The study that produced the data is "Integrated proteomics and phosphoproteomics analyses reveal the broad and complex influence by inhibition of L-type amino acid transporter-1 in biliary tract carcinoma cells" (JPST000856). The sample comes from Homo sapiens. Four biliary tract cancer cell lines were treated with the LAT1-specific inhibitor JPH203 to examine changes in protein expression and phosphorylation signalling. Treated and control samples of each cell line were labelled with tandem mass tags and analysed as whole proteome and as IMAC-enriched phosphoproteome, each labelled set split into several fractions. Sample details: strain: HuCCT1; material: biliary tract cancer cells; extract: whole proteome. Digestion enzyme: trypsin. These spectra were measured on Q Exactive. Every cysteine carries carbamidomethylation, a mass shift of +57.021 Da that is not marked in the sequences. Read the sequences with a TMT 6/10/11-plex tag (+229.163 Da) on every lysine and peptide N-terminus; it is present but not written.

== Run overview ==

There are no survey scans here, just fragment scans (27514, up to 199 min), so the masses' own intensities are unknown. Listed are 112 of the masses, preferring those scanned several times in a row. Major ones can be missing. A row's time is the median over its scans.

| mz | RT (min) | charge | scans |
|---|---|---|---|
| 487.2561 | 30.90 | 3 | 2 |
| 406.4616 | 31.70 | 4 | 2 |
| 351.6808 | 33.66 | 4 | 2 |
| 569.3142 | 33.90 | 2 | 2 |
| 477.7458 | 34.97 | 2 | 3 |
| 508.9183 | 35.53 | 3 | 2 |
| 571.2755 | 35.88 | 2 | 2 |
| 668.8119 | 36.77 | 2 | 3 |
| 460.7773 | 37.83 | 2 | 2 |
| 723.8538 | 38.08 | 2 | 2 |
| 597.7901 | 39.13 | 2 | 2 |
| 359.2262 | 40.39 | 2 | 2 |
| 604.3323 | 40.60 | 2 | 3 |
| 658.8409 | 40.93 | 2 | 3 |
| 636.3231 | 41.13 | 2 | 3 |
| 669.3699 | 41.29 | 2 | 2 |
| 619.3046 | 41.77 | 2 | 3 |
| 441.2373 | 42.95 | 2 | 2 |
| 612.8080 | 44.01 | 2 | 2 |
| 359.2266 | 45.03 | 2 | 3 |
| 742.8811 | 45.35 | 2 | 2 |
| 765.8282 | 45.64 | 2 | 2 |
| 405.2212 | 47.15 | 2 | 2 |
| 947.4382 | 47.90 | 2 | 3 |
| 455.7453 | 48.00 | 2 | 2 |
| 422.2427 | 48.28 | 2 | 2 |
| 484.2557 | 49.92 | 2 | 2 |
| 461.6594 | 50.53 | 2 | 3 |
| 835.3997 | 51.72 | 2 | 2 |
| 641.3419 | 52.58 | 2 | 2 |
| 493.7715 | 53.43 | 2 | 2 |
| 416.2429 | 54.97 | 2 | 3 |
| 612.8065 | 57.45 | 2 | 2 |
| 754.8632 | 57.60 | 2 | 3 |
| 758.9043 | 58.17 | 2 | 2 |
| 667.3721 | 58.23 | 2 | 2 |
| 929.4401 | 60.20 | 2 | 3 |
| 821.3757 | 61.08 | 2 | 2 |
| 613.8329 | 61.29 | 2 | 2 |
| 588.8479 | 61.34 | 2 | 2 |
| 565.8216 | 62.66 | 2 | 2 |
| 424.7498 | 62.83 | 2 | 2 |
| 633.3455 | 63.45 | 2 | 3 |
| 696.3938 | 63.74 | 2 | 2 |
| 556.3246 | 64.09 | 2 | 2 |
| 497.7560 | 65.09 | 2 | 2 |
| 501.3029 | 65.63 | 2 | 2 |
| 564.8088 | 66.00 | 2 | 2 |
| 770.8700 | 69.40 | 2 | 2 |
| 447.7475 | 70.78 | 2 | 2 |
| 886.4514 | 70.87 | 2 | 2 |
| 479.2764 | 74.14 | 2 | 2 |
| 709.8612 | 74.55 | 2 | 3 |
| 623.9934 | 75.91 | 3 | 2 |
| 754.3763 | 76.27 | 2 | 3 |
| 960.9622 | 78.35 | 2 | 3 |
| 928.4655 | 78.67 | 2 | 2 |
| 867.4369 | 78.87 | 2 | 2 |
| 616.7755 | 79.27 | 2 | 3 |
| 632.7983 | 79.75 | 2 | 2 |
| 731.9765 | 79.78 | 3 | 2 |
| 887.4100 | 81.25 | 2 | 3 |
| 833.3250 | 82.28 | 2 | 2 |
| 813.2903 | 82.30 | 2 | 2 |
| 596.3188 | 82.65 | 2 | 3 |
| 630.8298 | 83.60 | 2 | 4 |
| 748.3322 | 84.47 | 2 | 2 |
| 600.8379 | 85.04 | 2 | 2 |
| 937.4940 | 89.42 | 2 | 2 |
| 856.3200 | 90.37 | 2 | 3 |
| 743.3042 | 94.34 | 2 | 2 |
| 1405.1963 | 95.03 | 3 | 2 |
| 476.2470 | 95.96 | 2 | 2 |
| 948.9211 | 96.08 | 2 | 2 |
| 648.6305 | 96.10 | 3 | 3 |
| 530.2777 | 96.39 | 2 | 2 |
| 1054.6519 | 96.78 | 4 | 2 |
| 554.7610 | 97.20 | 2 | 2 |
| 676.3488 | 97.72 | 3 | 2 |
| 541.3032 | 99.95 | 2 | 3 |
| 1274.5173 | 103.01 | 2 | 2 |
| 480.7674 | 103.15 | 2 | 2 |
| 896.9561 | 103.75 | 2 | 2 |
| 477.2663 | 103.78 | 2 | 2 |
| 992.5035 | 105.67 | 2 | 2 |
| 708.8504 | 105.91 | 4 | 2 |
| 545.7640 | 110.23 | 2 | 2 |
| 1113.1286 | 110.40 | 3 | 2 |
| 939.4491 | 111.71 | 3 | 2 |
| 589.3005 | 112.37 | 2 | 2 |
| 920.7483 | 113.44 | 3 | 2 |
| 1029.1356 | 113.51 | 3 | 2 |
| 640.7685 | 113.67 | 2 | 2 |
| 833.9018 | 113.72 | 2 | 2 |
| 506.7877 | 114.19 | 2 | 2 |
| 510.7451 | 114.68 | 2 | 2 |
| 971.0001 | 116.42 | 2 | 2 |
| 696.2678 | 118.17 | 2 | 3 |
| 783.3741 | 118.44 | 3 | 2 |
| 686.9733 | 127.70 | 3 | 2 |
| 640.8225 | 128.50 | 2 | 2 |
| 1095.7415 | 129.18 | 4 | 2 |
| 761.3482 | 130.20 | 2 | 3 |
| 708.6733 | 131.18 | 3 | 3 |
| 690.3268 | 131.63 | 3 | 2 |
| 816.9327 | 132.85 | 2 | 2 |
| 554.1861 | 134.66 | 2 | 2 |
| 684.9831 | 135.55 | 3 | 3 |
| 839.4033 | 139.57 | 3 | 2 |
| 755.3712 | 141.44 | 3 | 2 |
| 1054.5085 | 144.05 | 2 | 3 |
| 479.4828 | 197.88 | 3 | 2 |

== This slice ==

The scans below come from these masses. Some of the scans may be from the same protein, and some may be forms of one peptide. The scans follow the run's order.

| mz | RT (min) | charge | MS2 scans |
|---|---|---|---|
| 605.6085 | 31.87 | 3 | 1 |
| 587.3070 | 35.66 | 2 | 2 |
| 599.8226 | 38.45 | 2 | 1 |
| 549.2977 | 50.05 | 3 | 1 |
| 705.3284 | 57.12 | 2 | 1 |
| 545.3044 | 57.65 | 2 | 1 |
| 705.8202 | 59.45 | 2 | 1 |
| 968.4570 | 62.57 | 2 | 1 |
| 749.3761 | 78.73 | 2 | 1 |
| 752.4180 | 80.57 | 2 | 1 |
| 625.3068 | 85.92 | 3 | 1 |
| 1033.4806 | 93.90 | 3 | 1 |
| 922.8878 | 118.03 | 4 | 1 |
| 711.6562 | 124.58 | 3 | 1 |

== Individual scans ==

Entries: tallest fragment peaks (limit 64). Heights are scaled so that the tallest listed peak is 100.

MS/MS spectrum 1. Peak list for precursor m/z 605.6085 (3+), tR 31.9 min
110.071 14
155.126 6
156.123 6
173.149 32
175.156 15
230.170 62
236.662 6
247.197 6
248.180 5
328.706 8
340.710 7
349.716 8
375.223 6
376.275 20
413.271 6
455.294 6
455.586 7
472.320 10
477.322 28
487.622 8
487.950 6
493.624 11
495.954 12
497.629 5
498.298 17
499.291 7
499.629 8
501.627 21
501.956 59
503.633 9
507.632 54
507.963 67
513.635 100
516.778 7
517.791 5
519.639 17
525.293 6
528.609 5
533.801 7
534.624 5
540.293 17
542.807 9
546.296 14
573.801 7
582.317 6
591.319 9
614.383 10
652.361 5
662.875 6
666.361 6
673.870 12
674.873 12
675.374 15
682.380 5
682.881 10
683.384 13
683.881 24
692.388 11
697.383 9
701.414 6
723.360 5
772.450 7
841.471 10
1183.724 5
Candidate: S(ph)RS(ph)RS(ph)ASHTK
Estimated confidence: leaning
From: Serine/arginine-rich splicing factor 10 (SRSF10, O75494), if the peptide is right
What each peak is: y1 = 376.275, y2 = 477.322, y3 = 614.383, y4 = 701.414, y5 = 772.450, y6-H3PO4 = 841.471, y7-H3PO4^2+ = 499.291, b2-H3PO4 = 455.294, immonium H = 110.071, intact tag = 230.170

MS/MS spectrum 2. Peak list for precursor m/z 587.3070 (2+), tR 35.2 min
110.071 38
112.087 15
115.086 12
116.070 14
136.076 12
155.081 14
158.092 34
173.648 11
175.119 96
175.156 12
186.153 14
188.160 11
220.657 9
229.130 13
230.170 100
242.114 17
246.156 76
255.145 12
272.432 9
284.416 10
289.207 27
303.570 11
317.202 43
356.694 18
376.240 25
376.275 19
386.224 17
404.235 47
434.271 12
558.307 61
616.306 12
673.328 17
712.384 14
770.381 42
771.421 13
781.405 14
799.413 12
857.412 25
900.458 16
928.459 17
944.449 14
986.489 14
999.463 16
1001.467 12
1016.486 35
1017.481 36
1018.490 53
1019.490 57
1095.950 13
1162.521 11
Candidate: SSPGPGSEAR
Estimated confidence: confident
From: Ataxin-2-like protein (ATXN2L, Q8WWM7)
What each peak is: y1 = 175.119, y2 = 246.156, y6 = 616.306, y7 = 673.328, y8 = 770.381, y9 = 857.412, b1 = 317.202, b2 = 404.235, b4 = 558.307, b6 = 712.384, b7 = 799.413, b8 = 928.459, y1-NH3 = 158.092, y2-NH3 = 229.130, b2-H2O = 386.224, b7-H2O = 781.405, a1 = 289.207, a2 = 376.240, a7 = 771.421, a8 = 900.458, internal-PG = 155.081, internal-SPG = 242.114, immonium R-NH3 = 112.087, intact tag = 230.170

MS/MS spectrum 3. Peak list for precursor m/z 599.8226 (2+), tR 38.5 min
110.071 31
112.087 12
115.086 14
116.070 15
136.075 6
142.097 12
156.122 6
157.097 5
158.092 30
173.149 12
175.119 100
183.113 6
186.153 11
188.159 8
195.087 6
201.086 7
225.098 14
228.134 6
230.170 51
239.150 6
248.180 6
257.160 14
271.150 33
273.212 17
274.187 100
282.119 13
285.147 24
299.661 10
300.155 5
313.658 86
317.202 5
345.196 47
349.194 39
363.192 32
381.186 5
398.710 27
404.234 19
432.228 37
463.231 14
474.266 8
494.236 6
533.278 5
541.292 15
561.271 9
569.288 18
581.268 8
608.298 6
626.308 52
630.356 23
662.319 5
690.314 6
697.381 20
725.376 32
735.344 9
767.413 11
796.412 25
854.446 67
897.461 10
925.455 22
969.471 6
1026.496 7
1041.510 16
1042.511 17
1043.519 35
Candidate: DSHGVAQ(deam)VR
Estimated confidence: confident
From: Small ribosomal subunit protein uS15 (RPS13, P62277)
What each peak is: y1 = 175.119, y2 = 274.187, y4 = 474.266, y6 = 630.356, y7 = 767.413, y8 = 854.446, b1 = 345.196, b2 = 432.228, b3 = 569.288, b4 = 626.308, b4^2+ = 313.658, b5 = 725.376, b5^2+ = 363.192, b6 = 796.412, b6^2+ = 398.710, b7 = 925.455, b7^2+ = 463.231, y1-NH3 = 158.092, y2-NH3 = 257.160, b4-H2O = 608.298, a1 = 317.202, a2 = 404.234, a3 = 541.292, a5 = 697.381, a7 = 897.461, internal-GV = 157.097, internal-HG = 195.087, internal-AQ(deam) = 201.086, internal-SH = 225.098, internal-GVA = 228.134, internal-SHG = 282.119, internal-VAQ(deam) = 300.155, internal-SHGV = 381.186, immonium H = 110.071, immonium R-NH3 = 112.087, intact tag = 230.170

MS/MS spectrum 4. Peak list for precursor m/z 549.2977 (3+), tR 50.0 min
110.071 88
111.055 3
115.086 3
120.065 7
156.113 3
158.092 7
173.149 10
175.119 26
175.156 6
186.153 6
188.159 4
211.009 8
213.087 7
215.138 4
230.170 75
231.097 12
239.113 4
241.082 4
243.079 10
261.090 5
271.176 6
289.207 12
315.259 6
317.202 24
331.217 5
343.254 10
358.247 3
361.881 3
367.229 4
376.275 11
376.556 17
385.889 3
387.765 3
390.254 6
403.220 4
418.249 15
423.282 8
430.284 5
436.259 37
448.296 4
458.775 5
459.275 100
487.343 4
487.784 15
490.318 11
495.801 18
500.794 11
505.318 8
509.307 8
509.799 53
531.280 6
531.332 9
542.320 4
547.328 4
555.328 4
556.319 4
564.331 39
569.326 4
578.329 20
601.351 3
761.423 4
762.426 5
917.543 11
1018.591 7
Candidate: KQSDTHLEET
Estimated confidence: tentative
From: Programmed cell death 1 ligand 1 (CD274, Q9NZQ7), if the peptide is right
What each peak is: y1 = 120.065, b2^2+ = 358.247, b4 = 917.543, b4^2+ = 459.275, b5 = 1018.591, b5^2+ = 509.799, b6^2+ = 578.329, y2-H2O = 231.097, b5-H2O^2+ = 500.794, b6-H2O^2+ = 569.326, immonium H = 110.071, intact tag = 230.170

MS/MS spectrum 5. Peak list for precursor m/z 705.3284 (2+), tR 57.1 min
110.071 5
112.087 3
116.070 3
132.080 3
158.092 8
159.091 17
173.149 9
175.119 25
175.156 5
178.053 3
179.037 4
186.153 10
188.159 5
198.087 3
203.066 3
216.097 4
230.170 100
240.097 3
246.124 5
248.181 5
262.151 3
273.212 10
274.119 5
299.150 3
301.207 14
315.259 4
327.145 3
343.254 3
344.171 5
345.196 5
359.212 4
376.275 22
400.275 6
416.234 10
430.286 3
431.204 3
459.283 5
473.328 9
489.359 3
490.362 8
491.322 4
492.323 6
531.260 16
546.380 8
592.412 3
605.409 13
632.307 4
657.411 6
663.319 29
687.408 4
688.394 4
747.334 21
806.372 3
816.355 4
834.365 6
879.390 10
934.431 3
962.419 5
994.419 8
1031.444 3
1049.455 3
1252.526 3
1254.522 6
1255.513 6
Candidate: ADDTDSQSWR
Estimated confidence: confident
From: Isoform 8 of Filamin-B (FLNB, O75369-8)
What each peak is: y1 = 175.119, y5 = 663.319, y7 = 879.390, y8 = 994.419, b1 = 301.207, b2 = 416.234, b3 = 531.260, b4 = 632.307, b5 = 747.334, b6 = 834.365, b7 = 962.419, b8 = 1049.455, y1-NH3 = 158.092, y2-NH3 = 344.171, y3-NH3 = 431.204, b6-H2O = 816.355, b8-H2O = 1031.444, a1 = 273.212, a6 = 806.372, a7 = 934.431, immonium R-NH3 = 112.087, immonium W = 159.091, intact tag = 230.170

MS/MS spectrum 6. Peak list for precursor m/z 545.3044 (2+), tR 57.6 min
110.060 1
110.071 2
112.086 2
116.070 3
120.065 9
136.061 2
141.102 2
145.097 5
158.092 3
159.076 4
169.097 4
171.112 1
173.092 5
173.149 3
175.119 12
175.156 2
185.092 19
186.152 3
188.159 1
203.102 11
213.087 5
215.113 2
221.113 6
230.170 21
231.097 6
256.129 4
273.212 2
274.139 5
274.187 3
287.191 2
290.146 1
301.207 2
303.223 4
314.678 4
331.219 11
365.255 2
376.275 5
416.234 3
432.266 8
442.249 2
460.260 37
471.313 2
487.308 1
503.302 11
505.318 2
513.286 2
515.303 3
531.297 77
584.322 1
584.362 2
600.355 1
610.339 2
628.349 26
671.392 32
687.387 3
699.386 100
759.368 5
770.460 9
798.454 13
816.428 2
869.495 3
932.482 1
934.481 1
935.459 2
Candidate: TQ(deam)APAVATT
Estimated confidence: confident
From: Small ribosomal subunit protein uS5 (RPS2, P15880)
What each peak is: y1 = 120.065, y2 = 221.113, b1 = 331.219, b2 = 460.260, b3 = 531.297, b4 = 628.349, b5 = 699.386, b6 = 798.454, b7 = 869.495, y2-H2O = 203.102, y3-H2O = 274.139, b2-H2O = 442.249, b3-H2O = 513.286, b4-H2O = 610.339, a1 = 303.223, a2 = 432.266, a3 = 503.302, a4 = 600.355, a5 = 671.392, a6 = 770.460, internal-AP-CO = 141.102, internal-AT-CO = 145.097, internal-AP = 169.097, internal-AV = 171.112, internal-AT = 173.092, intact tag = 230.170

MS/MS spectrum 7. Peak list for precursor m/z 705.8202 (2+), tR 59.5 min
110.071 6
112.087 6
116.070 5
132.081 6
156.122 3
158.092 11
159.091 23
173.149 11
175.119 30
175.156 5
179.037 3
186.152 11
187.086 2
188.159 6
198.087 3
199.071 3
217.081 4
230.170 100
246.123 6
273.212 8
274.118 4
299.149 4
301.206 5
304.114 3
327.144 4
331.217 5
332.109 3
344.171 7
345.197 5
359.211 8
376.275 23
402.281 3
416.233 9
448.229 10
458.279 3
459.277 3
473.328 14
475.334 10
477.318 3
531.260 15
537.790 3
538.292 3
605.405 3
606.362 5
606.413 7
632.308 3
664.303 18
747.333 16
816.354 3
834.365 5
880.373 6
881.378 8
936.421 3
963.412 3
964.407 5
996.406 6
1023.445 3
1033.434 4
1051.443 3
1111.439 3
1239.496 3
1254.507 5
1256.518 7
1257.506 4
Compared with scan 5, the neutral mass is about 0.98 Da heavier. The peaks in common include scan 5's b1, b2, b3, b4, b5, b6 and y1. Shifted by that mass: scan 5's b7 to 963.412, y5 to 664.303, y7 to 880.373.
Candidate: ADDTDSQ(deam)SWR
Estimated confidence: confident
From: Isoform 8 of Filamin-B (FLNB, O75369-8)
What each peak is: y1 = 175.119, y3 = 448.229, y5 = 664.303, y7 = 880.373, b1 = 301.206, b2 = 416.233, b3 = 531.260, b4 = 632.308, b5 = 747.333, b6 = 834.365, b7 = 963.412, y1-NH3 = 158.092, y2-NH3 = 344.171, b6-H2O = 816.354, a1 = 273.212, internal-TDS = 304.114, internal-DDT = 332.109, immonium R-NH3 = 112.087, immonium W = 159.091, intact tag = 230.170

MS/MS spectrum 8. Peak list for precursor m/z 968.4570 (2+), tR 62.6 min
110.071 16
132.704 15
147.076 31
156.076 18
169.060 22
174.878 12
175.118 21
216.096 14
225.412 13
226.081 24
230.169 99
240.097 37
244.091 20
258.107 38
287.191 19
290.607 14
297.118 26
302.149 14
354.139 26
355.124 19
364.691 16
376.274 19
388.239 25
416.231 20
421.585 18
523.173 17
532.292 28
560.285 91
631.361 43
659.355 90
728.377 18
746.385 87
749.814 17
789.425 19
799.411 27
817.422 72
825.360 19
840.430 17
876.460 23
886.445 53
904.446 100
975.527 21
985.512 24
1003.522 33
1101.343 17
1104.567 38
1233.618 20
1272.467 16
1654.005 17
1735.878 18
Candidate: GQ(deam)GSVSASVTEGQQNEQ
Estimated confidence: confident
From: Protein SEC13 homolog (SEC13, P55735)
What each peak is: y1 = 147.076, b1 = 287.191, b2 = 416.231, b4 = 560.285, b5 = 659.355, b6 = 746.385, b7 = 817.422, b8 = 904.446, b9 = 1003.522, b10 = 1104.567, b11 = 1233.618, y2-H2O = 258.107, b6-H2O = 728.377, b7-H2O = 799.411, b8-H2O = 886.445, b9-H2O = 985.512, a2 = 388.239, a4 = 532.292, a5 = 631.361, a7 = 789.425, a8 = 876.460, a9 = 975.527, internal-NE-CO = 216.096, internal-NE-H2O = 226.081, internal-NE = 244.091, intact tag = 230.169

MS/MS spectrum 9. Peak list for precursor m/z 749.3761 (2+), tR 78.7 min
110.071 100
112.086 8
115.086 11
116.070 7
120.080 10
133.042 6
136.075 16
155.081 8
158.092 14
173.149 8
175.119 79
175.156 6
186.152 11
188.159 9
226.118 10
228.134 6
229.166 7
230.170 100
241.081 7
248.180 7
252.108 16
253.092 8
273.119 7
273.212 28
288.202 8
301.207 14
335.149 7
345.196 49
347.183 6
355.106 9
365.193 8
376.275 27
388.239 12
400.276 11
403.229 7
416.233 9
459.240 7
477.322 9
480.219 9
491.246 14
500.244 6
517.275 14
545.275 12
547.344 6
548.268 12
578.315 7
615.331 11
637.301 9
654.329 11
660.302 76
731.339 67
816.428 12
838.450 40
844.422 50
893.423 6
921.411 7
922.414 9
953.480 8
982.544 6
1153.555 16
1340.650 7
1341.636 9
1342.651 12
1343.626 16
Candidate: DAEDALHNLDR
Estimated confidence: confident
From: Serine/arginine-rich splicing factor 10 (SRSF10, O75494)
What each peak is: y1 = 175.119, y3 = 403.229, y4 = 517.275, y5 = 654.329, y7 = 838.450, y8 = 953.480, y10 = 1153.555, b1 = 345.196, b2 = 416.233, b3 = 545.275, b4 = 660.302, b5 = 731.339, b6 = 844.422, b7^2+ = 491.246, b8^2+ = 548.268, y1-NH3 = 158.092, y2-NH3 = 273.119, y4-NH3 = 500.244, y5-NH3 = 637.301, a2 = 388.239, a6 = 816.428, internal-NL = 228.134, internal-HN = 252.108, internal-LHN = 365.193, internal-HNLD = 480.219, immonium H = 110.071, immonium R-NH3 = 112.086, intact tag = 230.170

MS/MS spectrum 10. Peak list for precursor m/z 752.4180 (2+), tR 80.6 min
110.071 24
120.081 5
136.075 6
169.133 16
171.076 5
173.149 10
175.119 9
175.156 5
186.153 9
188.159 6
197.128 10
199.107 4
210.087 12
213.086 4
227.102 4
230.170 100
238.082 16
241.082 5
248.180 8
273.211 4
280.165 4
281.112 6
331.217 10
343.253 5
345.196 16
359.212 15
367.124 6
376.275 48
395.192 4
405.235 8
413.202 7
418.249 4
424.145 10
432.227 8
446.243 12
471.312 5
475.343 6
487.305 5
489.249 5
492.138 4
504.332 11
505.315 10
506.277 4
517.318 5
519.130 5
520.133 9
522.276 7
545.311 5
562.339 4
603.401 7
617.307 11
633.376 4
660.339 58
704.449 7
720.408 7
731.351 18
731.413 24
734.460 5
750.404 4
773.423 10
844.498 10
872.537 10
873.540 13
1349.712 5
Candidate: ESVDLPEEK
Estimated confidence: confident
From: Protein ELYS (AHCTF1, Q8WYP5)
What each peak is: y1 = 376.275, y2 = 505.315, y4 = 731.413, y5 = 844.498, b1 = 359.212, b2 = 446.243, b3 = 545.311, b4 = 660.339, b5 = 773.423, y2-H2O = 487.305, a1 = 331.217, a2 = 418.249, a3 = 517.318, intact tag = 230.170

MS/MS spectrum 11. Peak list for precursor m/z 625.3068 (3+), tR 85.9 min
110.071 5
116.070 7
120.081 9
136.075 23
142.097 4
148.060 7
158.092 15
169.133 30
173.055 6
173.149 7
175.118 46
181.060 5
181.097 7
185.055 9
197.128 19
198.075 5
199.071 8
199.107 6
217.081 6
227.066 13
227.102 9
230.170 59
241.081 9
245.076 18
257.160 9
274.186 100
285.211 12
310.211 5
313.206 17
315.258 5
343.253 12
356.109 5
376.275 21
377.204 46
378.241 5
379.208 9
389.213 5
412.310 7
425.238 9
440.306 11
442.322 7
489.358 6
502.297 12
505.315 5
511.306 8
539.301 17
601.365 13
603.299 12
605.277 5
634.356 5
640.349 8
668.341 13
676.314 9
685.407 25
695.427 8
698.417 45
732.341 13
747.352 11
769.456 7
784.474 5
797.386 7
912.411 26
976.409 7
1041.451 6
Candidate: M(ox)PEEEDEAPVLDVR
Estimated confidence: confident
From: REST corepressor 1 (RCOR1, Q9UKL0)
What each peak is: y1 = 175.118, y2 = 274.186, y3 = 389.213, y4 = 502.297, y5 = 601.365, y6 = 698.417, y7 = 769.456, b1 = 377.204, b3 = 603.299, b4 = 732.341, b6 = 976.409, y1-NH3 = 158.092, y2-NH3 = 257.160, b3-CH4SO = 539.301, b4-CH4SO = 668.341, b5-CH4SO = 797.386, b6-CH4SO = 912.411, b7-CH4SO = 1041.451, internal-PVL = 310.211, internal-PVLD = 425.238, intact tag = 230.170

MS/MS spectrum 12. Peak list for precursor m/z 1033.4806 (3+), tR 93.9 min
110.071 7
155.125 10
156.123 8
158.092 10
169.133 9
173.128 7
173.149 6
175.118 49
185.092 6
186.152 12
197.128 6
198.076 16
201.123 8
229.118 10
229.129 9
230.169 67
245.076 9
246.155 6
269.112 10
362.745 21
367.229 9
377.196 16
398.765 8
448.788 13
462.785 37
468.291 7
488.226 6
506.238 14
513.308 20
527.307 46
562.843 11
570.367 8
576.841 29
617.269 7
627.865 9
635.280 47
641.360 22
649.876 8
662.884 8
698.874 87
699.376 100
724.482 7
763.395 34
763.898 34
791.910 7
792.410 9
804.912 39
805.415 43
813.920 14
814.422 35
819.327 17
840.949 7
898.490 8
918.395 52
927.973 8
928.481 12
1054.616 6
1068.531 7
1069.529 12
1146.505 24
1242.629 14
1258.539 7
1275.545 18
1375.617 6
Candidate: HKAEEVEDETVELDVS(ph)DEEMAR
Estimated confidence: confident
From: M-phase phosphoprotein 6 (MPHOSPH6, Q99547)
What each peak is: y1 = 175.118, y2 = 246.155, y3 = 377.196, y4 = 506.238, y5 = 635.280, b1 = 367.229, b2 = 724.482, b2^2+ = 362.745, b4^2+ = 462.785, b5^2+ = 527.307, b6^2+ = 576.841, b7^2+ = 641.360, b8^2+ = 698.874, b9^2+ = 763.395, b10^2+ = 813.920, b12^2+ = 927.973, y1-NH3 = 158.092, y2-NH3 = 229.129, y4-H2O = 488.226, y5-H2O = 617.269, y7-H3PO4 = 819.327, y8-H3PO4 = 918.395, y10-H3PO4 = 1146.505, y11-H3PO4 = 1275.545, b10-H2O^2+ = 804.912, internal-TV-CO = 173.128, internal-TV = 201.123, internal-EV = 229.118, internal-ED = 245.076, immonium H = 110.071, intact tag = 230.169, b8^2+ isotope = 699.376, b9^2+ isotope = 763.898, b10-H2O^2+ isotope = 805.415, b12^2+ isotope = 928.481

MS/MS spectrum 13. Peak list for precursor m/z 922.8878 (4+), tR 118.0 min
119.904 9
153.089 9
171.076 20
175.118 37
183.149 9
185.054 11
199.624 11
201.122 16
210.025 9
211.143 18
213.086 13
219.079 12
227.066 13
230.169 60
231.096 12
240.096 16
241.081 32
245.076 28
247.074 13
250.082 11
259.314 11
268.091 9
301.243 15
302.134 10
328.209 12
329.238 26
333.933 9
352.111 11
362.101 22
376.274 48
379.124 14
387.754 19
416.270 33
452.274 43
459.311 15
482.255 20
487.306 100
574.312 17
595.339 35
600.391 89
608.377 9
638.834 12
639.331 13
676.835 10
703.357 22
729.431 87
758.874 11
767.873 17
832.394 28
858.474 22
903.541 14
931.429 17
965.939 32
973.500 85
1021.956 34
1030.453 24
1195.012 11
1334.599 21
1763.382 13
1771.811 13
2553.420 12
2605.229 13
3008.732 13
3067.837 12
Candidate: VSALEEDMDDVES(ph)S(ph)EEEEEEDEKLER
Estimated confidence: confident
From: Pre-mRNA-splicing factor 38A (PRPF38A, Q8NAV1)
What each peak is: y1 = 175.118, y4^2+ = 387.754, y5 = 903.541, y5^2+ = 452.274, y7^2+ = 574.312, y8^2+ = 638.834, y9^2+ = 703.357, y10^2+ = 767.873, y11^2+ = 832.394, b1 = 329.238, b2 = 416.270, b3 = 487.306, b4 = 600.391, b5 = 729.431, b6 = 858.474, b7 = 973.500, b10 = 1334.599, y10-H2O^2+ = 758.874, y13-H3PO4^2+ = 931.429, a1 = 301.243, a3 = 459.311, internal-DM-CO = 219.079, internal-ED-H2O = 227.066, internal-ED = 245.076, internal-DM = 247.074, internal-DMD = 362.101, intact tag = 230.169, y8^2+ isotope = 639.331

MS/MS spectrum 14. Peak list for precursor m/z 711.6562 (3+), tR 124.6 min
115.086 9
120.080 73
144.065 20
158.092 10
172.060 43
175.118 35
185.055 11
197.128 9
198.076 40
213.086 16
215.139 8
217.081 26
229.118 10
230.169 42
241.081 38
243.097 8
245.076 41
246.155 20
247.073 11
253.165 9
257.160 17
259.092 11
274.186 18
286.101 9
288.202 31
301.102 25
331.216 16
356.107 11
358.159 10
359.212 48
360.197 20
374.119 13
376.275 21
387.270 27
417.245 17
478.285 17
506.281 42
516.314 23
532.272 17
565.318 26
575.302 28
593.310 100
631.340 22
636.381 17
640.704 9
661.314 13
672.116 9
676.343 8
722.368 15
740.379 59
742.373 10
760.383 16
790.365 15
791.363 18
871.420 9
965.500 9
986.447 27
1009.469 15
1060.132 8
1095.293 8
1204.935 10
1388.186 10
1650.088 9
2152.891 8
Candidate: EFSFMDEEEEDEIRV
Estimated confidence: confident
From: Cdc42 effector protein 4 (CDC42EP4, Q9H3Q1)
What each peak is: y2 = 274.186, y3 = 387.270, y4 = 516.314, y5 = 631.340, y6 = 760.383, b1 = 359.212, b2 = 506.281, b3 = 593.310, b4 = 740.379, b5 = 871.420, b6 = 986.447, y2-NH3 = 257.160, y6-H2O = 742.373, b3-H2O = 575.302, b4-H2O = 722.368, a1 = 331.216, a2 = 478.285, a3 = 565.318, internal-DE-CO = 217.081, internal-EE-H2O = 241.081, internal-DE = 245.076, internal-MD = 247.073, internal-EE = 259.092, internal-DEE-H2O = 356.107, internal-DEI = 358.159, internal-DEE = 374.119, immonium F = 120.080, intact tag = 230.169

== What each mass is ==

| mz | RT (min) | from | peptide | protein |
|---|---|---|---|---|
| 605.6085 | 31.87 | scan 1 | S(ph)RS(ph)RS(ph)ASHTK (uncertain) | SRSF10, if the peptide is right |
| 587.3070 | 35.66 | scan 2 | SSPGPGSEAR | ATXN2L |
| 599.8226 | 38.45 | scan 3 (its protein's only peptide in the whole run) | DSHGVAQ(deam)VR | RPS13 (rests on one peptide) |
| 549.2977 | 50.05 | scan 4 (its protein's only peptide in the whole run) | KQSDTHLEET (only a guess) | CD274, if the peptide is right (rests on one peptide) |
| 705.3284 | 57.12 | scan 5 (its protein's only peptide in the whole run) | ADDTDSQSWR | FLNB (rests on one peptide) |
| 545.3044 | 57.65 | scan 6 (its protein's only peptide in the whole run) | TQ(deam)APAVATT | RPS2 (rests on one peptide) |
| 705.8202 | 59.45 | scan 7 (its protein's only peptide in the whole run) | ADDTDSQ(deam)SWR | FLNB (rests on one peptide) |
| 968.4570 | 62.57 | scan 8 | GQ(deam)GSVSASVTEGQQNEQ | SEC13 |
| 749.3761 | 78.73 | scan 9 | DAEDALHNLDR | SRSF10 |
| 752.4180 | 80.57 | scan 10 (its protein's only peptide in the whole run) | ESVDLPEEK | AHCTF1 (rests on one peptide) |
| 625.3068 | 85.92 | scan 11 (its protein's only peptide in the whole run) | M(ox)PEEEDEAPVLDVR | RCOR1 (rests on one peptide) |
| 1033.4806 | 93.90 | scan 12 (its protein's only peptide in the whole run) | HKAEEVEDETVELDVS(ph)DEEMAR | MPHOSPH6 (rests on one peptide) |
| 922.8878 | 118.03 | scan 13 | VSALEEDMDDVES(ph)S(ph)EEEEEEDEKLER | PRPF38A |
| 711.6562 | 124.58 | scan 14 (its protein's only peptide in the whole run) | EFSFMDEEEEDEIRV | CDC42EP4 (rests on one peptide) |